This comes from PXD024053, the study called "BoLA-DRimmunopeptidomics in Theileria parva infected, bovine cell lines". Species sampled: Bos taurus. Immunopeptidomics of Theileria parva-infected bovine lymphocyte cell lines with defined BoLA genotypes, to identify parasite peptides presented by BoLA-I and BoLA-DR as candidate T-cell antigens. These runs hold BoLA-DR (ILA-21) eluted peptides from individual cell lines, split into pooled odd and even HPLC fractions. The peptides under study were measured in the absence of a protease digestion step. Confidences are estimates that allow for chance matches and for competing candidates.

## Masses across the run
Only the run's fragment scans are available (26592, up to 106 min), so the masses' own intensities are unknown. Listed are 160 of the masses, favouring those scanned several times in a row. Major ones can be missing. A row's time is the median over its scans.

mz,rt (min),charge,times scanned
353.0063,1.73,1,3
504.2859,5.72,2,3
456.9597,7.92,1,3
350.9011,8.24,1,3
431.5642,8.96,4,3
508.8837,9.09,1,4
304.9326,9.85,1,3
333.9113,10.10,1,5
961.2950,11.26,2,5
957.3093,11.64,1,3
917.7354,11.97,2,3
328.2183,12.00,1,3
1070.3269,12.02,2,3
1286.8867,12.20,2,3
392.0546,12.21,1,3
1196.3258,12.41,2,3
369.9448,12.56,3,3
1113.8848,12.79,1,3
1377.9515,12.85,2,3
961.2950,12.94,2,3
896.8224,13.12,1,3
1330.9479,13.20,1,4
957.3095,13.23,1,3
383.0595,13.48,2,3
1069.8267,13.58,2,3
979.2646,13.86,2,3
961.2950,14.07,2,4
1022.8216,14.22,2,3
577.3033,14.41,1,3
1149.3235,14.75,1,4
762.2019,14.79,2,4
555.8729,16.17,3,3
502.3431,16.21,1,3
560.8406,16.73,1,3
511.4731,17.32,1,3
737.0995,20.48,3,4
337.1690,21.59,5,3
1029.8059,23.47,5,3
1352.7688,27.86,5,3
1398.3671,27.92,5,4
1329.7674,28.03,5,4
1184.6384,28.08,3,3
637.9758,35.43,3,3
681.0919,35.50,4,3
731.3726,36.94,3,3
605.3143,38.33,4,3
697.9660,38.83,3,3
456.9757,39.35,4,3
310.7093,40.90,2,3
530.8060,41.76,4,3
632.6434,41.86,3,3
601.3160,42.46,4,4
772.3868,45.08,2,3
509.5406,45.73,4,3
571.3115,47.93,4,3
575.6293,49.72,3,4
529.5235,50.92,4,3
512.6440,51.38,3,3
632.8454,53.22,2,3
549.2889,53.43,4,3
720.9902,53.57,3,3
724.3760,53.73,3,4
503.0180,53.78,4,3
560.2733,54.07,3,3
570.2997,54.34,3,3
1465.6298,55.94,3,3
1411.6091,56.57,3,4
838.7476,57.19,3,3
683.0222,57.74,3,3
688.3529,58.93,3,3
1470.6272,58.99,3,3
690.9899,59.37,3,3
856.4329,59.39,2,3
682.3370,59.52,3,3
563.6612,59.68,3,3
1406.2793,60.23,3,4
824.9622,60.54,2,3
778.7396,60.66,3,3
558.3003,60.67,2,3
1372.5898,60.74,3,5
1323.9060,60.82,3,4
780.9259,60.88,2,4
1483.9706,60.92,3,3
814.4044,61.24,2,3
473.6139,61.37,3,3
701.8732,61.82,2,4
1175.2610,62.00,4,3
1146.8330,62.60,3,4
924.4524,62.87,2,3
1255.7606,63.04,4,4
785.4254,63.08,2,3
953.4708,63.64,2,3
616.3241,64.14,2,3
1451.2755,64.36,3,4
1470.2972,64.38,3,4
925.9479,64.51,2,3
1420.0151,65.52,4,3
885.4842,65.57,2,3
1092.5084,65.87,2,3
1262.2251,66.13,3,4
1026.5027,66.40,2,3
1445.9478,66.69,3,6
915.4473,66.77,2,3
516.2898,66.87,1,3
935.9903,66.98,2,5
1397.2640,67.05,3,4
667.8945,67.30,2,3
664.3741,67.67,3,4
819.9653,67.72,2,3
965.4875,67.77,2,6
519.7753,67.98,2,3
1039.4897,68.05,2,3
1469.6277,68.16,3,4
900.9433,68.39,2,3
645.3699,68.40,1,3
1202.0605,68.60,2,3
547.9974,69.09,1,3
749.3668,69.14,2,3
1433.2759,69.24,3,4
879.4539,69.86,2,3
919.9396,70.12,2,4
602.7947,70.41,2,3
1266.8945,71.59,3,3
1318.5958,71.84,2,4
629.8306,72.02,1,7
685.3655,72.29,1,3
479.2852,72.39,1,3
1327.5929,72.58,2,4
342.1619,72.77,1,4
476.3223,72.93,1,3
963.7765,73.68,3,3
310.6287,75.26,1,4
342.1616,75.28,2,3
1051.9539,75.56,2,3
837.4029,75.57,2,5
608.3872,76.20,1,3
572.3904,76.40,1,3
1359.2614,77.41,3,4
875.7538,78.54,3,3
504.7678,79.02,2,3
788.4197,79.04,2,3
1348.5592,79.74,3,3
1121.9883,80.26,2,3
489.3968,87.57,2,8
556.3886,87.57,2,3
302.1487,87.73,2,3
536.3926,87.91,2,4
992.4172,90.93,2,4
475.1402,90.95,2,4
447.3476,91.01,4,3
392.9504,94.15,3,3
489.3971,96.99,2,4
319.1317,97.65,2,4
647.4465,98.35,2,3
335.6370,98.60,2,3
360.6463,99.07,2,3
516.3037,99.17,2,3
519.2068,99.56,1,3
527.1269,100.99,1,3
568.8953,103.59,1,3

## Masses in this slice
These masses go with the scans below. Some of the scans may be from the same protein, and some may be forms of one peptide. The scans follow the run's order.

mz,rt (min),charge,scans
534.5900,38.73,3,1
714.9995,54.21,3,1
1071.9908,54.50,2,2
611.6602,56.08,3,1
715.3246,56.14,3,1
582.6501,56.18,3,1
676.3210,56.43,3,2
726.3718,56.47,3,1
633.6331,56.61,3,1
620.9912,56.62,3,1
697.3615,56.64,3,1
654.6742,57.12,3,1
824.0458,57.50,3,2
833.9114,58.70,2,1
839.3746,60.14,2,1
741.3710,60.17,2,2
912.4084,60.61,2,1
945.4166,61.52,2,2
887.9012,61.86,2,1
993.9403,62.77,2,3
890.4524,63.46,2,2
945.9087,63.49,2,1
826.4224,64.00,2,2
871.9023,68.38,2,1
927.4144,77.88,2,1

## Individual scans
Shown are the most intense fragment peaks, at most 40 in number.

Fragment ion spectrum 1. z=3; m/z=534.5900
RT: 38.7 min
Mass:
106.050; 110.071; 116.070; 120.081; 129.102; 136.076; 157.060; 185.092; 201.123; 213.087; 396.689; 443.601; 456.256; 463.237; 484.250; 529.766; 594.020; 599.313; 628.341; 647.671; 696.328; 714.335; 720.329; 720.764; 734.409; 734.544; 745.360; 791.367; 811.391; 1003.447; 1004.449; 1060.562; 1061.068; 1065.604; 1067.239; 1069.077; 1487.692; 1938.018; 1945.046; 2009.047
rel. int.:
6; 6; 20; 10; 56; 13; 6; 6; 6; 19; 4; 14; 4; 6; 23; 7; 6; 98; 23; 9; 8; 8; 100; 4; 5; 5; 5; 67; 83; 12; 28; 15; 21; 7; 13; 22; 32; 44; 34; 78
Matches: {"VRFDSDAPDPRTEP": 0.90}
From: MHC class I antigen (A0A7S6SPV5)
Annotated peaks: {"b6": 720.329, "y5": 599.313, "y7": 811.391, "b7": 791.367, "y4-H2O": 484.250, "y1": 116.070, "int. PD": 213.087, "b9": 1003.447, "b2-NH3++": 120.081, "y6": 714.335, "y6-H2O": 696.328, "int. PD-CO": 185.092}

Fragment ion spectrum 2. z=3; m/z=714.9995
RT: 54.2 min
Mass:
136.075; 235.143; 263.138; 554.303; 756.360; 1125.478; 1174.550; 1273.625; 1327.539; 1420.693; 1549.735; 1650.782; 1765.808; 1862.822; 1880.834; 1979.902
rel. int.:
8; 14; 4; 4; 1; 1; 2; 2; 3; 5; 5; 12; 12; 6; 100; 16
Matches: {"YVDDTQFVRFDSDAPDPR": 0.90}
From: MHC class I antigen (A0A7S6SPV5)
Annotated peaks: {"y16": 1880.834, "y17": 1979.902, "a2": 235.143, "y15": 1765.808, "y14": 1650.782, "immonium Y": 136.075, "y16-H2O": 1862.822, "y13": 1549.735, "b2": 263.138}

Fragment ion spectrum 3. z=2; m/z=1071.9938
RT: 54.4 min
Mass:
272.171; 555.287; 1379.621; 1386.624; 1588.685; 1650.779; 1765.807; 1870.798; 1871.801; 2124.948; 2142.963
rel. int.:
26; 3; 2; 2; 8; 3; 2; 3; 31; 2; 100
Matches: {"YVDDTQFVRFDSDAPDPR": 0.80, "YVDNTEFVRFDSDAPDPR": 0.10}
More than one sequence is compatible with the scan.
From: MHC class I antigen (A0A7S6SPV5), if the peptide is right
Annotated peaks (top candidate): {"precursor": 2142.963, "b16": 1871.801, "y2": 272.171, "b13": 1588.685, "y5": 555.287, "y14": 1650.779, "b11": 1386.624, "y15": 1765.807}

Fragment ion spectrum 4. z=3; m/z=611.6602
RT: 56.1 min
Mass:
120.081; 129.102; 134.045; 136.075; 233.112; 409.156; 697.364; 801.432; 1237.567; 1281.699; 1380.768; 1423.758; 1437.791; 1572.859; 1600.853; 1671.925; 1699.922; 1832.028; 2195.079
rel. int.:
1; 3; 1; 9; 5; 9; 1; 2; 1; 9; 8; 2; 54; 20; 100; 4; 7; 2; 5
Matches: {"SRPGLGEPRFIAVGYVD": 0.90}
From: MHC class I antigen (A0A7S6SPV5)
Annotated peaks: {"b15": 1600.853, "b14": 1437.791, "a15": 1572.859, "immonium Y": 136.075, "b12": 1281.699, "b13": 1380.768, "b16": 1699.922, "y2": 233.112, "a16": 1671.925, "immonium F": 120.081, "b7": 697.364, "y1": 134.045}

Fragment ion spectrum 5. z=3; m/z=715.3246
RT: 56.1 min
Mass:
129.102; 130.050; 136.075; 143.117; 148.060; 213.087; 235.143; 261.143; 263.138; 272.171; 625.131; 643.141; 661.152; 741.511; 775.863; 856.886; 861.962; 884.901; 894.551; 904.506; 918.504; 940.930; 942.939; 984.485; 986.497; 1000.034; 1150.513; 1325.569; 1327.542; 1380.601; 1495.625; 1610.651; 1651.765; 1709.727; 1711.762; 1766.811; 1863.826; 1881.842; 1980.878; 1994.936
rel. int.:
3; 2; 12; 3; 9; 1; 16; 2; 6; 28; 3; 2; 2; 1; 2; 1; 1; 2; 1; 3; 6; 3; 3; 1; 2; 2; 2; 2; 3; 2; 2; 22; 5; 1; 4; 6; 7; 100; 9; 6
Matches: {"YVDDTEFVRFDSDAPDPR": 0.90}
From: MHC class I antigen (A0A7S6SPV5) (or a close relative)
Annotated peaks: {"y16": 1881.842, "y2": 272.171, "a2": 235.143, "immonium Y": 136.075, "y17": 1980.878, "y16-H2O": 1863.826, "y15": 1766.811, "b2": 263.138, "y14": 1651.765, "y13++": 775.863, "int. PD": 213.087}

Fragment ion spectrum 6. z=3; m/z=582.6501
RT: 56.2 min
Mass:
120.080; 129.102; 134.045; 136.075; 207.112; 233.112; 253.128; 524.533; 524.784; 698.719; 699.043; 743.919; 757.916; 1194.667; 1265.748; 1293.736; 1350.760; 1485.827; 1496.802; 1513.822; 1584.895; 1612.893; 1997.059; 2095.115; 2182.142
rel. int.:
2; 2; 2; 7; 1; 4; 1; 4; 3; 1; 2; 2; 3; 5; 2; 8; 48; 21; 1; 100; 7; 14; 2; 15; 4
Compared with scan 4, this peptide measures about 87.03 Da lighter. Recurring here: scan 4's y1 and y2. Shifted by that mass: scan 4's b12 to 1194.667 (b11 here), b13 to 1293.736 (b12 here), b14 to 1350.760 (b13 here), b15 to 1513.822 (b14 here), b16 to 1612.893 (b15 here).
Matches: {"RPGLGEPRFIAVGYVD": 0.90}
From: MHC class I antigen (A0A7S6SPV5)
Annotated peaks: {"b14": 1513.822, "b13": 1350.760, "a14": 1485.827, "b15": 1612.893, "b12": 1293.736, "immonium Y": 136.075, "a15": 1584.895, "b11": 1194.667, "y2": 233.112, "y1": 134.045, "immonium F": 120.080, "a12": 1265.748, "b14-NH3": 1496.802}

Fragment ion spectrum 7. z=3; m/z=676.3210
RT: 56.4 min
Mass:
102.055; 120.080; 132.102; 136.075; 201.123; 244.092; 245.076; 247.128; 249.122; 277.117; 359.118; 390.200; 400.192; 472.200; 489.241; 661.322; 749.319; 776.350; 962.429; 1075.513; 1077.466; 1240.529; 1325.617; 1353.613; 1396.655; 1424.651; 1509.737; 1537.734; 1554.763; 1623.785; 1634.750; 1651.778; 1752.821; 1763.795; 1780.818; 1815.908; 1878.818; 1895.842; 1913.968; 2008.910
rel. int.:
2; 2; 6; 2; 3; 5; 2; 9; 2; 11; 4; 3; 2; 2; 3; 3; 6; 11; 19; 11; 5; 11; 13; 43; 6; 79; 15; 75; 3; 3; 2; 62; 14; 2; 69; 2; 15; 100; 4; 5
Matches: {"RQDAYDGRDYIALNEDL": 0.50, "RQDAYDGRDYLALNEDL": 0.50}
These differ only by I and L, which have the same mass.
From: MHC class I antigen (A0A7S6SPV5)
Annotated peaks (top candidate): {"b16": 1895.842, "b12": 1424.651, "b13": 1537.734, "b15": 1780.818, "b14": 1651.778, "b11": 1353.613, "b16-NH3": 1878.818, "a13": 1509.737, "a15": 1752.821, "a11": 1325.617, "b10": 1240.529, "y2": 247.128, "y1": 132.102, "b6": 749.319, "a12": 1396.655, "int. QD": 244.092, "b9": 1077.466, "int. NED": 359.118, "a14": 1623.785, "b15-NH3": 1763.795, "b14-NH3": 1634.750, "y4-H2O": 472.200, "b3": 400.192, "immonium Y": 136.075, "int. ED": 245.076, "immonium E": 102.055}

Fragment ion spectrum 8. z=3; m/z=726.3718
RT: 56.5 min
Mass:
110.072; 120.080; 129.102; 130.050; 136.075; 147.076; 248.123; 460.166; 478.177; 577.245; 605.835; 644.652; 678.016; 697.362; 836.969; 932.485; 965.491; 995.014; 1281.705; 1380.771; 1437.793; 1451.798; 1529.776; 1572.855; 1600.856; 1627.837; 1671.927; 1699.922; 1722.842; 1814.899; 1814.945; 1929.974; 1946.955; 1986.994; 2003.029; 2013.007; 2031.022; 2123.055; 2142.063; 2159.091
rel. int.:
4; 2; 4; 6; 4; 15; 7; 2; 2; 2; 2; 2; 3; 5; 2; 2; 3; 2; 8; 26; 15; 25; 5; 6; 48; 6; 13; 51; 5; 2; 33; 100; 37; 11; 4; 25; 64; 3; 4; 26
Relative to scan 4, the neutral mass is about 344.13 Da heavier. Shared peaks include that scan's b7, b12, b13, b14, b15 and b16. Shifted by that mass: scan 4's y1 to 478.177 (y4 here), y2 to 577.245 (y5 here).
Matches: {"SRPGLGEPRFIAVGYVDDTQ": 0.99}
From: MHC class I antigen (A0A7S6SPV5)
Annotated peaks: {"b18": 1929.974, "b19": 2031.022, "b16": 1699.922, "b15": 1600.856, "b17": 1814.945, "b13": 1380.771, "b19-H2O": 2013.007, "y1": 147.076, "b14": 1437.793, "a16": 1671.927, "b12": 1281.705, "y2": 248.123, "y1-NH3": 130.050, "a15": 1572.855, "b7": 697.362, "immonium Y": 136.075, "a19": 2003.029, "b18++": 965.491, "b11++": 605.835, "y4-H2O": 460.166, "y4": 478.177, "y5": 577.245, "immonium F": 120.080}

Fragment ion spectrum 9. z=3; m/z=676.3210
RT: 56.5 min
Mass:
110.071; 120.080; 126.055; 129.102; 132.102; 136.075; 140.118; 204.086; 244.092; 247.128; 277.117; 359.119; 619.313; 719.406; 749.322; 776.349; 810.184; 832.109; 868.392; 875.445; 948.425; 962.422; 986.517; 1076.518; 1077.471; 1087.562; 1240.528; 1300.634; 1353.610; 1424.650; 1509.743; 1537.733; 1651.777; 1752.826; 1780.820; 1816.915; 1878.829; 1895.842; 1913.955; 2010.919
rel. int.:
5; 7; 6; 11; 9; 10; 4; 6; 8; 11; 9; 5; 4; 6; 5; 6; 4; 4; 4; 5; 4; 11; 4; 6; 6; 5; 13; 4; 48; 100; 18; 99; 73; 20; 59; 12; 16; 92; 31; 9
Matches: {"RQDAYDGRDYIALNEDL": 0.50, "RQDAYDGRDYLALNEDL": 0.50}
These differ only by I and L, which have the same mass.
From: MHC class I antigen (A0A7S6SPV5)
Annotated peaks (top candidate): {"b12": 1424.650, "b13": 1537.733, "b16": 1895.842, "b14": 1651.777, "b15": 1780.820, "b11": 1353.610, "a15": 1752.826, "a13": 1509.743, "b16-NH3": 1878.829, "b10": 1240.528, "y2": 247.128, "immonium Y": 136.075, "y1": 132.102, "int. QD": 244.092, "b9": 1077.471, "int. NED": 359.119, "b6": 749.322, "b16++": 948.425}

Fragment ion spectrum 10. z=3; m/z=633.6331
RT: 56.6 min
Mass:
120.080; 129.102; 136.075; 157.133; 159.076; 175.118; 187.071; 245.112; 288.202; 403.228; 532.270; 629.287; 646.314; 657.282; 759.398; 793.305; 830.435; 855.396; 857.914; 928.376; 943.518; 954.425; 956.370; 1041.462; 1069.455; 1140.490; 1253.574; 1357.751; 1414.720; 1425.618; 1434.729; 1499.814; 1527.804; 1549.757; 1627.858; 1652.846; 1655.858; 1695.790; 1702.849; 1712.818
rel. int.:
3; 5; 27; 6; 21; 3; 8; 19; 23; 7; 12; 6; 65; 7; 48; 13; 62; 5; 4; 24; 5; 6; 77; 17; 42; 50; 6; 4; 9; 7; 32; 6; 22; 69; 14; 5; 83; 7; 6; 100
Matches: {"DAYDGRDYIALNEDLR": 0.50, "DAYDGRDYLALNEDLR": 0.50}
These differ only by I and L, which have the same mass.
From: MHC class I antigen (A0A7S6SPV5)
Annotated peaks (top candidate): {"y14": 1712.818, "b8": 956.370, "y13": 1549.757, "y5": 646.314, "y7": 830.435, "b10": 1140.490, "y6": 759.398, "b9": 1069.455, "y12": 1434.729, "immonium Y": 136.075, "a8": 928.376, "y2": 288.202, "a2": 159.076, "a9": 1041.462, "b7": 793.305, "y4": 532.270, "b2": 187.071, "y3": 403.228, "y14-NH3": 1695.790, "b11": 1253.574, "y5-NH3": 629.287, "y8": 943.518, "y1": 175.118}

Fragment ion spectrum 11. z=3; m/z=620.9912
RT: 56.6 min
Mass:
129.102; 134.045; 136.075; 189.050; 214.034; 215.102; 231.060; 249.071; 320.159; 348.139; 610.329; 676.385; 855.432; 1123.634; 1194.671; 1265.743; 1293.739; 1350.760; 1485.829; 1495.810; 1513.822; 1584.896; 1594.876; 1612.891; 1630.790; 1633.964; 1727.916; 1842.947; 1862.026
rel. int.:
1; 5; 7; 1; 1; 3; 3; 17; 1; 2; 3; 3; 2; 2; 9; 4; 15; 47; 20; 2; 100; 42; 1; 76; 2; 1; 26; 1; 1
Relative to scan 6, this peptide measures about 115.02 Da heavier. The peaks in common include that scan's b11, b12, b13, b14, b15 and y1. Moved by the same mass: that scan's y2 to 348.139 (y3 here).
Matches: {"RPGLGEPRFIAVGYVDD": 0.99}
From: MHC class I antigen (A0A7S6SPV5)
Annotated peaks: {"b14": 1513.822, "b15": 1612.891, "b13": 1350.760, "a15": 1584.896, "b16": 1727.916, "a14": 1485.829, "y2": 249.071, "b12": 1293.739, "b11": 1194.671, "immonium Y": 136.075, "y1": 134.045, "a12": 1265.743, "y2-H2O": 231.060, "int. VD": 215.102, "b6": 610.329, "b14-H2O": 1495.810, "y3": 348.139, "b10": 1123.634, "int. VGY": 320.159, "b15-H2O": 1594.876}

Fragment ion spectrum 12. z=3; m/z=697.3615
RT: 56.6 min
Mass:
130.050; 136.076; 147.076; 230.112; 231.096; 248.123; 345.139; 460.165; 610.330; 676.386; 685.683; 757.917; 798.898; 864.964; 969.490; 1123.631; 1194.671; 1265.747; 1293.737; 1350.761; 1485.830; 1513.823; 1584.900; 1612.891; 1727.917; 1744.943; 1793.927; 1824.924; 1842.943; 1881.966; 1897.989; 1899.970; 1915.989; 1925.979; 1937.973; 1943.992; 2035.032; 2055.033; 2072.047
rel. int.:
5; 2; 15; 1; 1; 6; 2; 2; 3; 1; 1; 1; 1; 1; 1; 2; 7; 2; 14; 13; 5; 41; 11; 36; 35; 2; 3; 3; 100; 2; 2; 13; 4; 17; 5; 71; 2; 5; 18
Compared with scan 8, this peptide measures about 87.03 Da lighter. Shared peaks include scan 8's y1 and y2. Moved by the same mass: scan 8's b7 to 610.330 (b6 here), b12 to 1194.671 (b11 here), b13 to 1293.737 (b12 here), b14 to 1350.761 (b13 here), b15 to 1513.823 (b14 here).
Matches: {"RPGLGEPRFIAVGYVDDTQ": 0.99}
From: MHC class I antigen (A0A7S6SPV5)
Annotated peaks: {"b17": 1842.943, "b18": 1943.992, "b14": 1513.823, "b15": 1612.891, "b16": 1727.917, "b18-H2O": 1925.979, "y1": 147.076, "b12": 1293.737, "b13": 1350.761, "a15": 1584.900, "b11": 1194.671, "y2": 248.123, "y1-NH3": 130.050, "a14": 1485.830, "a18": 1915.989, "b6": 610.330, "b17-H2O": 1824.924, "immonium Y": 136.076, "a12": 1265.747, "b10": 1123.631, "y3-H2O": 345.139, "y4-H2O": 460.165, "y2-H2O": 230.112, "y2-NH3": 231.096}

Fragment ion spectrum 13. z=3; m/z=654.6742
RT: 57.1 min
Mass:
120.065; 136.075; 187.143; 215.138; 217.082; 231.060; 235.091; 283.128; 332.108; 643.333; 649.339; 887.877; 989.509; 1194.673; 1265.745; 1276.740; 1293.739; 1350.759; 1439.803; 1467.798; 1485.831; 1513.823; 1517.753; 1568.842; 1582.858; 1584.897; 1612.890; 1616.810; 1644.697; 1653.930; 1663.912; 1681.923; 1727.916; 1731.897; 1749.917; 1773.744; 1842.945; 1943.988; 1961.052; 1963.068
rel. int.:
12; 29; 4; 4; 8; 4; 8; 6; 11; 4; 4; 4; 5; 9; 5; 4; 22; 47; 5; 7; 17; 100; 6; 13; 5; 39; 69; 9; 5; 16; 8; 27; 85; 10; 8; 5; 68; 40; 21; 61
Relative to scan 11, the neutral mass is about 101.05 Da heavier. Recurring here: that scan's b11, b12, b13, b14, b15 and b16. Shifted by that mass: that scan's y1 to 235.091 (y2 here).
Matches: {"RPGLGEPRFIAVGYVDDT": 0.90}
From: MHC class I antigen (A0A7S6SPV5)
Annotated peaks: {"b14": 1513.823, "b16": 1727.916, "b15": 1612.890, "b17": 1842.945, "b13": 1350.759, "a15": 1584.897, "immonium Y": 136.075, "b12": 1293.739, "a14": 1485.831, "y1": 120.065, "y3-H2O": 332.108, "b11": 1194.673, "y2-H2O": 217.082, "y2": 235.091, "a12": 1265.745, "int. DD": 231.060}

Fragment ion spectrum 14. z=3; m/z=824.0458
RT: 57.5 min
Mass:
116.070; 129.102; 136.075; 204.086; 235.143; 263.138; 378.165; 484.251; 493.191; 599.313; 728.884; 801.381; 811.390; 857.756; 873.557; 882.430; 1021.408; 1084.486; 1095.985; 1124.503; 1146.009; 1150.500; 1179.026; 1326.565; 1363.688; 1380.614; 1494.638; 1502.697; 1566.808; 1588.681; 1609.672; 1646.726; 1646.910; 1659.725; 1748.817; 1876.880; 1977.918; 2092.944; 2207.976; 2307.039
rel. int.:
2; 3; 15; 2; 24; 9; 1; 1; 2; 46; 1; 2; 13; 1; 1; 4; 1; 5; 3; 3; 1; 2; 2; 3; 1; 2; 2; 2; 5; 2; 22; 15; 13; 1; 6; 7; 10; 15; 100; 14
Against scan 2, this peptide measures about 327.14 Da heavier. Recurring here: scan 2's b2. Shifted by that mass: that scan's y13 to 1876.880 (y16 here), y14 to 1977.918 (y17 here), y15 to 2092.944 (y18 here), y16 to 2207.976 (y19 here), y17 to 2307.039 (y20 here).
Matches: {"YVDDTQFVRFDSDAPDPRTEP": 0.99}
From: MHC class I antigen (A0A7S6SPV5)
Annotated peaks: {"y19": 2207.976, "y5": 599.313, "a2": 235.143, "immonium Y": 136.075, "y18": 2092.944, "y20": 2307.039, "y7": 811.390, "y17": 1977.918, "b2": 263.138, "y16": 1876.880, "y15": 1748.817, "y10": 1084.486, "y8": 882.430, "y19-NH3++": 1095.985, "b13": 1588.681, "y13": 1502.697, "b4": 493.191, "y14++": 801.381, "y1": 116.070, "b14": 1659.725, "b3": 378.165, "y4-H2O": 484.251}

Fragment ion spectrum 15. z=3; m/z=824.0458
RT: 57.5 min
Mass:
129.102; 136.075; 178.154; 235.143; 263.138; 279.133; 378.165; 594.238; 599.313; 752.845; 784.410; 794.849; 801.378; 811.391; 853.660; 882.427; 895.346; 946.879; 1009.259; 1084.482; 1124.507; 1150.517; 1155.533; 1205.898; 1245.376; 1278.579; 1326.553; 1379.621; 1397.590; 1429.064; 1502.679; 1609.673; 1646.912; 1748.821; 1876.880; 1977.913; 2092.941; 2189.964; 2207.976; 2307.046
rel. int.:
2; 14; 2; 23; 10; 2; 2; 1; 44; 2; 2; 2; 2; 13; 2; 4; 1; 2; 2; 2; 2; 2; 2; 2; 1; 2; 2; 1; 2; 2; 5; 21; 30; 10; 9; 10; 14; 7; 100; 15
Same precursor as scan 14 and at about the same time. Recurring here: that scan's y13, y14++, y15, y16, y17, y18, y19 and y20.
Matches: {"YVDDTQFVRFDSDAPDPRTEP": 0.98}
From: MHC class I antigen (A0A7S6SPV5)
Annotated peaks: {"y19": 2207.976, "y5": 599.313, "a2": 235.143, "y20": 2307.046, "y18": 2092.941, "immonium Y": 136.075, "y7": 811.391, "y15": 1748.821, "b2": 263.138, "y17": 1977.913, "y16": 1876.880, "y19-H2O": 2189.964, "y13": 1502.679, "y8": 882.427, "b13++": 794.849, "y14++": 801.378, "y10": 1084.482, "b3": 378.165, "b5": 594.238}

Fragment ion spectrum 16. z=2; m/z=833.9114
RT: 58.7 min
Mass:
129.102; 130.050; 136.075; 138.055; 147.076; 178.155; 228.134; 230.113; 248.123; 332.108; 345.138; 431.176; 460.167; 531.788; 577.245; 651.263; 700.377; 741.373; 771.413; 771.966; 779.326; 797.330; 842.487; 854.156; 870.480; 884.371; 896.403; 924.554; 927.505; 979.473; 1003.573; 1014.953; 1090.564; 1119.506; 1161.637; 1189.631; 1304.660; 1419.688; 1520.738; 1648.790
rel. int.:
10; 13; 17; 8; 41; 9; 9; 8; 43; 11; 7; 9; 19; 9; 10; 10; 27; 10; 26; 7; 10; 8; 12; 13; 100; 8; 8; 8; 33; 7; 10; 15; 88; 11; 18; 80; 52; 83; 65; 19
Relative to scan 12, the neutral mass is about 423.25 Da lighter. The peaks in common include scan 12's y1 and y2. Shifted by that mass: scan 12's b10 to 700.377 (b6 here), b11 to 771.413 (b7 here), b12 to 870.480 (b8 here), b13 to 927.505 (b9 here), b14 to 1090.564 (b10 here).
Matches: {"GEPRFIAVGYVDDTQ": 0.99}
From: MHC class I antigen (A0A7S6SPV5)
Annotated peaks: {"b8": 870.480, "b10": 1090.564, "b13": 1419.688, "b11": 1189.631, "b14": 1520.738, "b12": 1304.660, "y2": 248.123, "y1": 147.076, "b9": 927.505, "b6": 700.377, "b7": 771.413, "y4-H2O": 460.167, "a11": 1161.637, "immonium Y": 136.075, "y1-NH3": 130.050, "a8": 842.487, "int. DDT": 332.108, "y5": 577.245, "y7-H2O": 779.326, "int. VDDT": 431.176, "int. AVG": 228.134, "y2-H2O": 230.113, "y7": 797.330, "y8": 896.403, "y3-H2O": 345.138}

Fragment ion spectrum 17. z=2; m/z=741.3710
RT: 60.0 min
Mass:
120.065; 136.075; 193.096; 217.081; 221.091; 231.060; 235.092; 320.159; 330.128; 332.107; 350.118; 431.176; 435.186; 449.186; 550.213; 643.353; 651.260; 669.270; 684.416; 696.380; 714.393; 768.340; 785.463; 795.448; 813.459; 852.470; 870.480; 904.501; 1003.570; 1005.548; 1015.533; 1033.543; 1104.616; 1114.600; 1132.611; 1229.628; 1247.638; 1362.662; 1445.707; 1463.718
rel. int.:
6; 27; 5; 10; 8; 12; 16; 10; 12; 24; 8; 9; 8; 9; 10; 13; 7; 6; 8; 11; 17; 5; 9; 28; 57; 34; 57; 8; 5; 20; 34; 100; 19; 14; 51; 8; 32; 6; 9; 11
Relative to scan 13, the neutral mass is about 480.27 Da lighter. The peaks in common include that scan's y1 and y2. Moved by the same mass: that scan's b11 to 714.393 (b6 here), b12 to 813.459 (b7 here), b13 to 870.480 (b8 here), b14 to 1033.543 (b9 here), b15 to 1132.611 (b10 here).
Matches: {"EPRFIAVGYVDDT": 0.99}
From: MHC class I antigen (A0A7S6SPV5)
Annotated peaks: {"b9": 1033.543, "b8": 870.480, "b7": 813.459, "b10": 1132.611, "b8-H2O": 852.470, "b9-H2O": 1015.533, "b11": 1247.638, "b7-H2O": 795.448, "immonium Y": 136.075, "y3-H2O": 332.107, "a9": 1005.548, "a10": 1104.616, "b6": 714.393, "y2": 235.092, "b10-H2O": 1114.600, "b5": 643.353, "int. DD": 231.060, "int. VDD": 330.128, "b6-H2O": 696.380, "int. VGY": 320.159, "y2-H2O": 217.081, "y4": 449.186, "a7": 785.463, "y4-H2O": 431.176, "int. PRFIAV": 684.416, "b11-H2O": 1229.628, "int. GYVD": 435.186, "int. GY": 221.091, "y3": 350.118, "y6-H2O": 651.260, "b12": 1362.662, "y1": 120.065, "y6": 669.270, "y7": 768.340, "int. GY-CO": 193.096}

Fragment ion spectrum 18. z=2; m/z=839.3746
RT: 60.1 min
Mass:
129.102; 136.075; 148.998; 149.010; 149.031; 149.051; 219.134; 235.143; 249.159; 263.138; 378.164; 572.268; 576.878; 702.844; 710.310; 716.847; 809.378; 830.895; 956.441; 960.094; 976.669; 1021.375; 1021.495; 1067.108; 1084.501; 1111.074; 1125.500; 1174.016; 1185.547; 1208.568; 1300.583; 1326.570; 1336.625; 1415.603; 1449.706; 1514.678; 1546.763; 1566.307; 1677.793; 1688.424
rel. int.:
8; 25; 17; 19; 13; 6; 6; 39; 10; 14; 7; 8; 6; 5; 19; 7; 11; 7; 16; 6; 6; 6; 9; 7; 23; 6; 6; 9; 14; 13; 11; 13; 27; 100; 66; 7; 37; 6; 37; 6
Relative to scan 2, this peptide measures about 465.24 Da lighter. Recurring here: that scan's b2. Shifted by that mass: that scan's y13 to 1084.501 (y9 here), y14 to 1185.547 (y10 here), y15 to 1300.583 (y11 here), y16 to 1415.603 (y12 here), y17 to 1514.678 (y13 here).
Matches: {"YVDDTQFVRFDSDA": 0.99}
From: MHC class I antigen (A0A7S6SPV5)
Annotated peaks: {"y12": 1415.603, "a2": 235.143, "immonium Y": 136.075, "y9": 1084.501, "y6": 710.310, "y8": 956.441, "y10": 1185.547, "b2": 263.138, "y11": 1300.583, "y7": 809.378, "b3": 378.164, "y13": 1514.678}

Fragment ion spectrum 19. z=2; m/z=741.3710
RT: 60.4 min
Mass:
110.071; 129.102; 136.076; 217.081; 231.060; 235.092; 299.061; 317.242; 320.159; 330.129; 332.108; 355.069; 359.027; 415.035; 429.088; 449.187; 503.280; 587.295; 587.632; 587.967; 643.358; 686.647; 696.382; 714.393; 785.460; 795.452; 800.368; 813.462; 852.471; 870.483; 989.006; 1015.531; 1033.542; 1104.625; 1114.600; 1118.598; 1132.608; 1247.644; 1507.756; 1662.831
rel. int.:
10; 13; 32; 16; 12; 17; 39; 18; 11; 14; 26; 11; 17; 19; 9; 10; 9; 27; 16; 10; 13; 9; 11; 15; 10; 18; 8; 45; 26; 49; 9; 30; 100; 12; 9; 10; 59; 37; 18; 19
Same precursor as scan 17 and at about the same time. Recurring here: that scan's b6, b7, b8, b9, b10, b11, y2 and y4.
Matches: {"EPRFIAVGYVDDT": 0.99}
From: MHC class I antigen (A0A7S6SPV5)
Annotated peaks: {"b9": 1033.542, "b10": 1132.608, "b8": 870.483, "b7": 813.462, "b11": 1247.644, "immonium Y": 136.076, "b9-H2O": 1015.531, "y3-H2O": 332.108, "b8-H2O": 852.471, "b7-H2O": 795.452, "y2": 235.092, "y2-H2O": 217.081, "b6": 714.393, "int. VDD": 330.129, "b5": 643.358, "a10": 1104.625, "int. DD": 231.060, "b6-H2O": 696.382, "int. VGY": 320.159, "y4": 449.187, "b10-H2O": 1114.600}

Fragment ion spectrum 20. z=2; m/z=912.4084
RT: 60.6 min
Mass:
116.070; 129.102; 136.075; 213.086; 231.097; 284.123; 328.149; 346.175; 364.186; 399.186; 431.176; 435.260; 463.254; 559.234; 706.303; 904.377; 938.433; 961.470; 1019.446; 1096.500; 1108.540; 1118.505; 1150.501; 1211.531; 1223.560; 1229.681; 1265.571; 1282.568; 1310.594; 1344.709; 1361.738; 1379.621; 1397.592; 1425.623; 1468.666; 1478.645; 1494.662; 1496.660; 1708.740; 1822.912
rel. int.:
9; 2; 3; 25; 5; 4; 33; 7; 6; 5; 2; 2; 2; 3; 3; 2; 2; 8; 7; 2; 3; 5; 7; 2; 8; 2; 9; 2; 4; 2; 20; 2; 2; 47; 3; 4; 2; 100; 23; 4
Matches: {"VDDTQFVRFDSDAPDP": 0.98}
From: MHC class I antigen (A0A7S6SPV5)
Annotated peaks: {"b13": 1496.660, "b12": 1425.623, "y3": 328.149, "y2-H2O": 213.086, "b15": 1708.740, "y1": 116.070, "y11": 1265.571, "b8": 961.470, "b10": 1223.560, "y9": 1019.446, "y4": 399.186, "y10": 1118.505, "y2": 231.097, "b13-H2O": 1478.645, "int. DAP": 284.123, "b11": 1310.594, "a13": 1468.666, "b9": 1108.540, "b6": 706.303, "b5": 559.234, "b4": 431.176}

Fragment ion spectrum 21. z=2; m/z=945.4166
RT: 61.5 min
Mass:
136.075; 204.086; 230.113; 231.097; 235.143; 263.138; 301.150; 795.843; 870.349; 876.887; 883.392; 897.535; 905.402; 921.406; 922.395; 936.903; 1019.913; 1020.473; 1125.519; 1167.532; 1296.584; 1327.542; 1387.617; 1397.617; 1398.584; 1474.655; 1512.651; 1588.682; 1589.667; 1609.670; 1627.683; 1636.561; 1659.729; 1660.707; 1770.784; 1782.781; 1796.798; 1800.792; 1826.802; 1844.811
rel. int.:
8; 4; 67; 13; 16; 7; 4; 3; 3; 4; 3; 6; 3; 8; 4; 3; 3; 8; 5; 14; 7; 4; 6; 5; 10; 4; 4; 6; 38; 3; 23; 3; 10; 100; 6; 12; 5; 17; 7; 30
Against scan 18, the neutral mass is about 212.08 Da heavier. Recurring here: scan 18's b2. Shifted by that mass: that scan's y6 to 922.395 (y8 here), y9 to 1296.584 (y11 here), y10 to 1397.617 (y12 here), y11 to 1512.651 (y13 here), y12 to 1627.683 (y14 here).
Matches: {"YVDDTQFVRFDSDAPD": 0.90}
From: MHC class I antigen (A0A7S6SPV5)
Annotated peaks: {"y14": 1627.683, "a2": 235.143, "y2": 231.097, "b14": 1659.729, "immonium Y": 136.075, "b2": 263.138, "y11": 1296.584, "b13": 1588.682, "y12": 1397.617, "y8": 922.395, "y13": 1512.651, "y14-H2O": 1609.670, "precursor-NH3++": 936.903}

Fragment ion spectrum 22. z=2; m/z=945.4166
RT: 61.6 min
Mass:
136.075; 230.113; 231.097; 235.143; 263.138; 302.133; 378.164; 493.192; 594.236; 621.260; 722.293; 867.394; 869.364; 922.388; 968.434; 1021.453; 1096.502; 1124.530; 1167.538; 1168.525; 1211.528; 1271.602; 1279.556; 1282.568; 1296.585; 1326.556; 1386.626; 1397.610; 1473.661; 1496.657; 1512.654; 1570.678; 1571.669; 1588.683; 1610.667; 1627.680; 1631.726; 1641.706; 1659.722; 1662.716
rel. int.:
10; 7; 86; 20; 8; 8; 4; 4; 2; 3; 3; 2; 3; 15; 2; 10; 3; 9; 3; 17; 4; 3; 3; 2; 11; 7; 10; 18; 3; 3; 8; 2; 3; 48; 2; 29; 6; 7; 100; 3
The same precursor as scan 21 and at about the same time. The peaks in common include scan 21's b2, b13, b14, y2, y8, y11, y13 and y14.
Matches: {"YVDDTQFVRFDSDAPD": 0.99}
From: MHC class I antigen (A0A7S6SPV5)
Annotated peaks: {"b14": 1659.722, "y2": 231.097, "b13": 1588.683, "y14": 1627.680, "a2": 235.143, "y10": 1168.525, "y8": 922.388, "y11": 1296.585, "y9": 1021.453, "immonium Y": 136.075, "b11": 1386.626, "b9": 1124.530, "b2": 263.138, "y13": 1512.654, "y3": 302.133, "int. TQ": 230.113, "b14-H2O": 1641.706, "a14": 1631.726, "b4": 493.192, "b3": 378.164, "b12": 1473.661, "b10": 1271.602, "b7": 869.364, "y11-NH3": 1279.556, "b6": 722.293, "b13-NH3": 1571.669, "b13-H2O": 1570.678, "b8": 968.434, "y14-NH3": 1610.667, "b5": 594.236}

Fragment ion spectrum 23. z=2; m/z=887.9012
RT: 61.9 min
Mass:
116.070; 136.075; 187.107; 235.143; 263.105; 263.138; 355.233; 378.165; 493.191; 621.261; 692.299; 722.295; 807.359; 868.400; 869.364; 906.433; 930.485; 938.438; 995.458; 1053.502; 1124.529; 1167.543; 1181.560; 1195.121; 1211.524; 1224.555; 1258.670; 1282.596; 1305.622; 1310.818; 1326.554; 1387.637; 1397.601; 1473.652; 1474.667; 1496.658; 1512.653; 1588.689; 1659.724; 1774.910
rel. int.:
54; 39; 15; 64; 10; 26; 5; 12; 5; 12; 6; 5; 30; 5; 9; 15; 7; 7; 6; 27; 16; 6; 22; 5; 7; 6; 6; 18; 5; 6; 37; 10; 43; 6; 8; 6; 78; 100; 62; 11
Against scan 18, the neutral mass is about 97.05 Da heavier. The peaks in common include scan 18's b2 and b3. Moved by the same mass: that scan's y6 to 807.359 (y7 here), y7 to 906.433 (y8 here), y8 to 1053.502 (y9 here), y9 to 1181.560 (y10 here), y10 to 1282.596 (y11 here).
Matches: {"YVDDTQFVRFDSDAP": 0.99}
From: MHC class I antigen (A0A7S6SPV5)
Annotated peaks: {"b13": 1588.689, "y13": 1512.653, "a2": 235.143, "b14": 1659.724, "y1": 116.070, "immonium Y": 136.075, "y7": 807.359, "y9": 1053.502, "b2": 263.138, "y10": 1181.560, "y11": 1282.596, "b9": 1124.529, "y2": 187.107, "y8": 906.433, "b3": 378.165, "b7": 869.364, "b12 13C": 1474.667, "b12": 1473.652, "b6": 722.295, "b4": 493.191}

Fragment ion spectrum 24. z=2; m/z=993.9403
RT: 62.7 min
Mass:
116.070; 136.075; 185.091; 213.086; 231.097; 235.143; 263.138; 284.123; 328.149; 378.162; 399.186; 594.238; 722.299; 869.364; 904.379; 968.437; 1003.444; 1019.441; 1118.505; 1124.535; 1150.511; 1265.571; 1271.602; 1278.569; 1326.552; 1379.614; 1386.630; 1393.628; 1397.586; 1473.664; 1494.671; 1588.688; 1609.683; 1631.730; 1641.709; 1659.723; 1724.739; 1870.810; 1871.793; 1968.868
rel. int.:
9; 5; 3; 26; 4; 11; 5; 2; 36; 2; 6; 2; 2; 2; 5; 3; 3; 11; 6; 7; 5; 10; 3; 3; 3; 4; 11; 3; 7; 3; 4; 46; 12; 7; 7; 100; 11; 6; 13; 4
Compared with scan 21, this peptide measures about 97.05 Da heavier. Recurring here: scan 21's b2, b13 and b14. Moved by the same mass: scan 21's y2 to 328.149 (y3 here), y8 to 1019.441 (y9 here), y11 to 1393.628 (y12 here), y12 to 1494.671 (y13 here), y14 to 1724.739 (y15 here).
Matches: {"YVDDTQFVRFDSDAPDP": 0.99}
From: MHC class I antigen (A0A7S6SPV5)
Annotated peaks: {"b14": 1659.723, "b13": 1588.688, "y3": 328.149, "y2-H2O": 213.086, "b16": 1871.793, "y9": 1019.441, "a2": 235.143, "b11": 1386.630, "y15": 1724.739, "y11": 1265.571, "y1": 116.070, "b14-H2O": 1641.709, "b9": 1124.535, "a14": 1631.730, "y10": 1118.505, "y4": 399.186, "b2": 263.138, "immonium Y": 136.075, "y2": 231.097, "y13": 1494.671, "y12": 1393.628, "b10": 1271.602, "b12": 1473.664, "b8": 968.437, "b7": 869.364, "int. DAP": 284.123, "b3": 378.162, "b6": 722.299, "b5": 594.238}

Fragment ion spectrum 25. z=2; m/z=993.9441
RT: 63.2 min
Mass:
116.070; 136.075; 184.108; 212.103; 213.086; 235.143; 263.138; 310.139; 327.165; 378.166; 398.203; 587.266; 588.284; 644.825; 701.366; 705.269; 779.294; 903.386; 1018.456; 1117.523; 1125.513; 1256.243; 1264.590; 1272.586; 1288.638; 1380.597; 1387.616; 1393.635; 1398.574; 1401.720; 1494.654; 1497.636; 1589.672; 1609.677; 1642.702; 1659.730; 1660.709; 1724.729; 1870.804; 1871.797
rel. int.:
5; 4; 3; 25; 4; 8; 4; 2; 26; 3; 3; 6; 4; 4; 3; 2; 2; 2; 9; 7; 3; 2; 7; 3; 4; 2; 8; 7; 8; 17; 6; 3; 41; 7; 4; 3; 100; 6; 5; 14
The same precursor as scan 24. The peaks in common include scan 24's b2, b3, b14, b16, y1, y12 and y15.
Matches: {"YVDDTQFVRFDSDAPDP": 0.90}
From: MHC class I antigen (A0A7S6SPV5)
Annotated peaks: {"b16": 1871.797, "a2": 235.143, "y12": 1393.635, "y15": 1724.729, "y1": 116.070, "immonium Y": 136.075, "b2": 263.138, "y2-H2O": 213.086, "b14-NH3": 1642.702, "b14": 1659.730, "b3": 378.166, "b6-NH3": 705.269, "y3-H2O": 310.139, "y16-H2O++": 903.386}

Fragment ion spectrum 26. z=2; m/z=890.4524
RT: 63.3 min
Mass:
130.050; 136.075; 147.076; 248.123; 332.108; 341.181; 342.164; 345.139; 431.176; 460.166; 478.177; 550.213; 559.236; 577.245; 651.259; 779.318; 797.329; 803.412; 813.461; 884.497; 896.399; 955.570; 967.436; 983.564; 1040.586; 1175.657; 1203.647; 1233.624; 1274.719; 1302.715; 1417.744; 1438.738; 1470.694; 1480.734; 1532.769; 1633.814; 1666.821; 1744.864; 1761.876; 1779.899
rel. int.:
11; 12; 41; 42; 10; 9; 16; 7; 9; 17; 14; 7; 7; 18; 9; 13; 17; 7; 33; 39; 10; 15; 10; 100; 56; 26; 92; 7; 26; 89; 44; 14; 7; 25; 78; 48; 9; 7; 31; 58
Compared with scan 16, the neutral mass is about 113.08 Da heavier. The peaks in common include scan 16's y1, y2, y5, y7 and y8. Shifted by that mass: that scan's b6 to 813.461 (b7 here), b7 to 884.497 (b8 here), b8 to 983.564 (b9 here), b9 to 1040.586 (b10 here), b10 to 1203.647 (b11 here).
Matches: {"LGEPRFIAVGYVDDTQ": 0.99}
From: MHC class I antigen (A0A7S6SPV5)
Annotated peaks: {"b9": 983.564, "b11": 1203.647, "b12": 1302.715, "b14": 1532.769, "b10": 1040.586, "b15": 1633.814, "b13": 1417.744, "y2": 248.123, "y1": 147.076, "b8": 884.497, "b7": 813.461, "a12": 1274.719, "a11": 1175.657, "y13": 1480.734, "y5": 577.245, "y4-H2O": 460.166, "y7": 797.329, "a9": 955.570, "y4": 478.177, "y7-H2O": 779.318, "immonium Y": 136.075, "y1-NH3": 130.050, "y8": 896.399, "y9": 967.436, "int. DDT": 332.108, "int. VDDT": 431.176, "y3-H2O": 345.139, "y5-H2O": 559.236}

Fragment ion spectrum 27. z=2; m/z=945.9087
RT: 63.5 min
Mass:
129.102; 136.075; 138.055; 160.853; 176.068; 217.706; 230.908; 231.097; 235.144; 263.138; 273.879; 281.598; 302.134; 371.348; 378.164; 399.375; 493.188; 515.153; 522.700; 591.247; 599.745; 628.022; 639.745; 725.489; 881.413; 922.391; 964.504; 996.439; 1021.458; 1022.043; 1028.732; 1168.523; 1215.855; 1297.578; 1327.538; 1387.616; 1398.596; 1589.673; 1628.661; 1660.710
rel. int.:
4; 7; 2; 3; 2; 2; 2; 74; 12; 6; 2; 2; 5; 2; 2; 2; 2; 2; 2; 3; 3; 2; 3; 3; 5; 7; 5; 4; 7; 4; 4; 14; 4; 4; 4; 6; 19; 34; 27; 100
Compared with scan 5, this peptide measures about 253.15 Da lighter. Recurring here: scan 5's b2. Shifted by that mass: scan 5's y14 to 1398.596 (y12 here), y16 to 1628.661 (y14 here).
Matches: {"YVDDTEFVRFDSDAPD": 0.99}
From: MHC class I antigen (A0A7S6SPV5) (or a close relative)
Annotated peaks: {"b14": 1660.710, "y2": 231.097, "b13": 1589.673, "y14": 1628.661, "y12": 1398.596, "y10": 1168.523, "a2": 235.144, "y9": 1021.458, "y8": 922.391, "immonium Y": 136.075, "b11": 1387.616, "b2": 263.138, "y3": 302.134, "y11": 1297.578, "b4": 493.188, "b3": 378.164}

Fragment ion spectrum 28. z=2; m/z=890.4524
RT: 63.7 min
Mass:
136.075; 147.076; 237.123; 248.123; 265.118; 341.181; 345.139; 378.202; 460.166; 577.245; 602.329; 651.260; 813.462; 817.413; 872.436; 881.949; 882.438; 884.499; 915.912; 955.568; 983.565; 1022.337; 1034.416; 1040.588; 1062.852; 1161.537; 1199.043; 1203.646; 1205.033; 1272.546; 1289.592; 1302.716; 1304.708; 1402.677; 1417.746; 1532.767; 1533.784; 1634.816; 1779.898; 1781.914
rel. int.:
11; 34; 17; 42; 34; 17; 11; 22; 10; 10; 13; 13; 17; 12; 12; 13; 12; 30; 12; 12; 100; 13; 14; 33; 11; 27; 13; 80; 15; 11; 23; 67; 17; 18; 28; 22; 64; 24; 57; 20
The same precursor as scan 26 and at about the same time. The peaks in common include scan 26's b10, b11, b12, b13, b14, y1, y2 and y5.
Matches: {"LGEPRFIAVGYVDDTQ": 0.99}
From: MHC class I antigen (A0A7S6SPV5)
Annotated peaks: {"b9": 983.565, "b11": 1203.646, "b12": 1302.716, "precursor": 1779.898, "y2": 248.123, "y1": 147.076, "b10": 1040.588, "b8": 884.499, "b13": 1417.746, "b14": 1532.767, "b7": 813.462, "b11++": 602.329, "a9": 955.568, "b15++": 817.413, "y3-H2O": 345.139, "immonium Y": 136.075, "y5": 577.245, "y4-H2O": 460.166}

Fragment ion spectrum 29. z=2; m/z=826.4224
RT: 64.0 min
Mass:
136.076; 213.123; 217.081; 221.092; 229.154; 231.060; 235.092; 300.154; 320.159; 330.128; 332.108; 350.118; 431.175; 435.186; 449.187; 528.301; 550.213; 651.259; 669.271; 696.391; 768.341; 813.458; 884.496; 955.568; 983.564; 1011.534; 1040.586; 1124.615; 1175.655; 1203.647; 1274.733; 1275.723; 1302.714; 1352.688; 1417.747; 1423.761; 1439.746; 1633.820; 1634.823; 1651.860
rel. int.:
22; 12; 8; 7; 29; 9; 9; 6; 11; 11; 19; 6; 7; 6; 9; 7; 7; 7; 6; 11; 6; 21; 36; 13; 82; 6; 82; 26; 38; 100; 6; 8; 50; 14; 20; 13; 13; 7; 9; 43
Relative to scan 26, the neutral mass is about 128.06 Da lighter. The peaks in common include scan 26's b7, b8, b9, b10, b11, b12 and b13. Shifted by that mass: scan 26's y4 to 350.118 (y3 here), y5 to 449.187 (y4 here), y7 to 669.271 (y6 here), y8 to 768.341 (y7 here), y13 to 1352.688 (y12 here).
Matches: {"LGEPRFIAVGYVDDT": 0.99}
From: MHC class I antigen (A0A7S6SPV5)
Annotated peaks: {"b11": 1203.647, "b9": 983.564, "b10": 1040.586, "b12": 1302.714, "a11": 1175.655, "b8": 884.496, "immonium Y": 136.076, "b7": 813.458, "b13": 1417.747, "y3-H2O": 332.108, "y12": 1352.688, "a9": 955.568, "int. VDD": 330.128, "int. VGY": 320.159, "y2": 235.092, "y4": 449.187, "int. DD": 231.060, "y2-H2O": 217.081, "y4-H2O": 431.175, "int. GY": 221.092, "y6-H2O": 651.259, "y6": 669.271, "y7": 768.341, "int. GYVD": 435.186, "b3": 300.154, "y3": 350.118}
Probable co-eluting peptide: SIVEPKDEILPTTPI, charge 2, m/z 826.46; its peaks: y2 229.154, y5 528.301, b9 1011.534, b10 1124.615, b13 1423.761

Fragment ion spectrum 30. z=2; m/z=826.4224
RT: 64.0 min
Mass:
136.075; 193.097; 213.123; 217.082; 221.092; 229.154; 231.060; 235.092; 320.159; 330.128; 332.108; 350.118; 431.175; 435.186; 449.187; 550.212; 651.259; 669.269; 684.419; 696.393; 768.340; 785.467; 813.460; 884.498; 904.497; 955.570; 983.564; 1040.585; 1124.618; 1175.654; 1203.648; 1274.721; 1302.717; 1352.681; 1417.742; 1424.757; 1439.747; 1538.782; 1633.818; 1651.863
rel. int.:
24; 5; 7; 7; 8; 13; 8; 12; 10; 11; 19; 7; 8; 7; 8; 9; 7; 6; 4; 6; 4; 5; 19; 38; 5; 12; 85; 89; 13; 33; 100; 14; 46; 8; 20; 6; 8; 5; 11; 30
Same precursor as scan 29 and at about the same time. Shared peaks include that scan's b12, b13, y2, y3, y4, y6, y7 and y12.
Matches: {"LGEPRFIAVGYVDDT": 0.99}
From: MHC class I antigen (A0A7S6SPV5)
Annotated peaks: {"b11": 1203.648, "b10": 1040.585, "b9": 983.564, "b12": 1302.717, "b8": 884.498, "a11": 1175.654, "immonium Y": 136.075, "b13": 1417.742, "b7": 813.460, "y3-H2O": 332.108, "a12": 1274.721, "y2": 235.092, "a9": 955.570, "int. VDD": 330.128, "int. VGY": 320.159, "y4": 449.187, "int. GY": 221.092, "int. DD": 231.060, "y4-H2O": 431.175, "y12": 1352.681, "int. GYVD": 435.186, "y2-H2O": 217.082, "y6-H2O": 651.259, "y3": 350.118, "y6": 669.269, "a7": 785.467, "int. GY-CO": 193.097, "y7": 768.340, "int. PRFIAV": 684.419}

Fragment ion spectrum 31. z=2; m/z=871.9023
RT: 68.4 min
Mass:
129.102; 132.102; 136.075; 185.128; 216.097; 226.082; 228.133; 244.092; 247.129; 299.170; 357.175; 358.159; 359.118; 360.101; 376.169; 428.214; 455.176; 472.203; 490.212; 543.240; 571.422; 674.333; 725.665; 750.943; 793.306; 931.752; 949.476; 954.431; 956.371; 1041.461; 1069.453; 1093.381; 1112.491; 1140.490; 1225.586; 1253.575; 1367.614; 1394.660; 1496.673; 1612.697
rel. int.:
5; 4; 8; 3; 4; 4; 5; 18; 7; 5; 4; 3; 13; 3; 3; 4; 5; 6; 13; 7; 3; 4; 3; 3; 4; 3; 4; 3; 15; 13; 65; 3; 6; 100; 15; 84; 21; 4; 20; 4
Matches: {"DAYDGRDYIALNEDL": 0.50, "DAYDGRDYLALNEDL": 0.50}
These differ only by I and L, which have the same mass.
From: MHC class I antigen (A0A7S6SPV5)
Annotated peaks (top candidate): {"b10": 1140.490, "b11": 1253.575, "b9": 1069.453, "b12": 1367.614, "int. NE": 244.092, "b8": 956.371, "a11": 1225.586, "a9": 1041.461, "y4": 490.212, "int. NED": 359.118, "immonium Y": 136.075, "y2": 247.129, "y4-H2O": 472.203, "a10": 1112.491, "int. ALN": 299.170, "int. LN": 228.133, "int. NE-H2O": 226.082, "int. ALNE": 428.214, "y1": 132.102, "y6": 674.333, "int. LNE": 357.175, "int. NE-CO": 216.097, "b7": 793.306, "y3-H2O": 358.159, "int. IA": 185.128, "y3": 376.169}

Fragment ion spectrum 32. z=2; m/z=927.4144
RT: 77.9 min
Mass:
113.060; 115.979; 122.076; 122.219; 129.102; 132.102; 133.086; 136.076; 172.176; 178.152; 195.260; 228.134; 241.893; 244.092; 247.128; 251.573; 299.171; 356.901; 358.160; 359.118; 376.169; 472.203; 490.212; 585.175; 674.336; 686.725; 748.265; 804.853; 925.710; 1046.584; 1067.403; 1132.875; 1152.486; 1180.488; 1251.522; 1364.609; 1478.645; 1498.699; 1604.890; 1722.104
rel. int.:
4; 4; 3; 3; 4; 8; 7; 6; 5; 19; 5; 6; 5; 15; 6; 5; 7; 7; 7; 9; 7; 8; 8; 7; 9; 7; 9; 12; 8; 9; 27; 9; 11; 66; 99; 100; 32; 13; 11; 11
Matches: {"(pyro)-QDAYDGRDYIALNEDL": 0.45, "(pyro)-QDAYDGRDYLALNEDL": 0.45}
These differ only by I and L, which have the same mass.
From: MHC class I antigen (A0A7S6SPV5)
Annotated peaks (top candidate): {"b12": 1364.609, "b11": 1251.522, "b10": 1180.488, "b13": 1478.645, "b9": 1067.403, "int. NE": 244.092, "a10": 1152.486, "int. NED": 359.118, "y6": 674.336, "y1": 132.102, "y4": 490.212, "y4-H2O": 472.203, "y3-H2O": 358.160, "y3": 376.169, "int. ALN": 299.171, "y2": 247.128, "int. LN": 228.134, "immonium Y": 136.076}

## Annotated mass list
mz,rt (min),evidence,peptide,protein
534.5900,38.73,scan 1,VRFDSDAPDPRTEP,MHC class I antigen (A0A7S6SPV5)
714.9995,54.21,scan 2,YVDDTQFVRFDSDAPDPR,MHC class I antigen (A0A7S6SPV5)
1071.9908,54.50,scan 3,YVDDTQFVRFDSDAPDPR (uncertain),"MHC class I antigen (A0A7S6SPV5), if the peptide is right"
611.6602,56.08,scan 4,SRPGLGEPRFIAVGYVD,MHC class I antigen (A0A7S6SPV5)
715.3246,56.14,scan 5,YVDDTEFVRFDSDAPDPR,MHC class I antigen (A0A7S6SPV5) (or a close relative)
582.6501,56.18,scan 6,RPGLGEPRFIAVGYVD,MHC class I antigen (A0A7S6SPV5)
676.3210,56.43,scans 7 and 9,RQDAYDGRDYIALNEDL (I or L uncertain),MHC class I antigen (A0A7S6SPV5)
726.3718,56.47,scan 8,SRPGLGEPRFIAVGYVDDTQ,MHC class I antigen (A0A7S6SPV5)
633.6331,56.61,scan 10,DAYDGRDYIALNEDLR (I or L uncertain),MHC class I antigen (A0A7S6SPV5)
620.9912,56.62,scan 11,RPGLGEPRFIAVGYVDD,MHC class I antigen (A0A7S6SPV5)
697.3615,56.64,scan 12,RPGLGEPRFIAVGYVDDTQ,MHC class I antigen (A0A7S6SPV5)
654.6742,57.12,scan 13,RPGLGEPRFIAVGYVDDT,MHC class I antigen (A0A7S6SPV5)
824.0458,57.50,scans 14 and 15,YVDDTQFVRFDSDAPDPRTEP,MHC class I antigen (A0A7S6SPV5)
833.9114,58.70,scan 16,GEPRFIAVGYVDDTQ,MHC class I antigen (A0A7S6SPV5)
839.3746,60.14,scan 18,YVDDTQFVRFDSDA,MHC class I antigen (A0A7S6SPV5)
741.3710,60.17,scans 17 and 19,EPRFIAVGYVDDT,MHC class I antigen (A0A7S6SPV5)
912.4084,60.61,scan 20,VDDTQFVRFDSDAPDP,MHC class I antigen (A0A7S6SPV5)
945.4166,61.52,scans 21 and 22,YVDDTQFVRFDSDAPD,MHC class I antigen (A0A7S6SPV5)
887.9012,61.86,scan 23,YVDDTQFVRFDSDAP,MHC class I antigen (A0A7S6SPV5)
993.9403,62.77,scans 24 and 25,YVDDTQFVRFDSDAPDP,MHC class I antigen (A0A7S6SPV5)
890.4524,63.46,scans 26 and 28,LGEPRFIAVGYVDDTQ,MHC class I antigen (A0A7S6SPV5)
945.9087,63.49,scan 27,YVDDTEFVRFDSDAPD,MHC class I antigen (A0A7S6SPV5) (or a close relative)
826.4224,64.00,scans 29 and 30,LGEPRFIAVGYVDDT,MHC class I antigen (A0A7S6SPV5)
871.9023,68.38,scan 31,DAYDGRDYIALNEDL (I or L uncertain),MHC class I antigen (A0A7S6SPV5)
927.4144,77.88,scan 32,(pyro)-QDAYDGRDYIALNEDL (I or L uncertain),MHC class I antigen (A0A7S6SPV5)

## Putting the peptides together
- Scans 1, 2, 4, 5, 6, 7, 8, 9, 10, 11, 12, 13, 14, 15, 16, 17, 18, 19, 20, 21, 22, 23, 24, 25, 26, 27, 28, 29, 30, 31 and 32: 24 peptides of MHC class I antigen (A0A7S6SPV5). These scans cover residues 34-68 and 135-152 of its 357 residues. 2 of the peptides could also come from a close relative. Scan 3 may belong here too.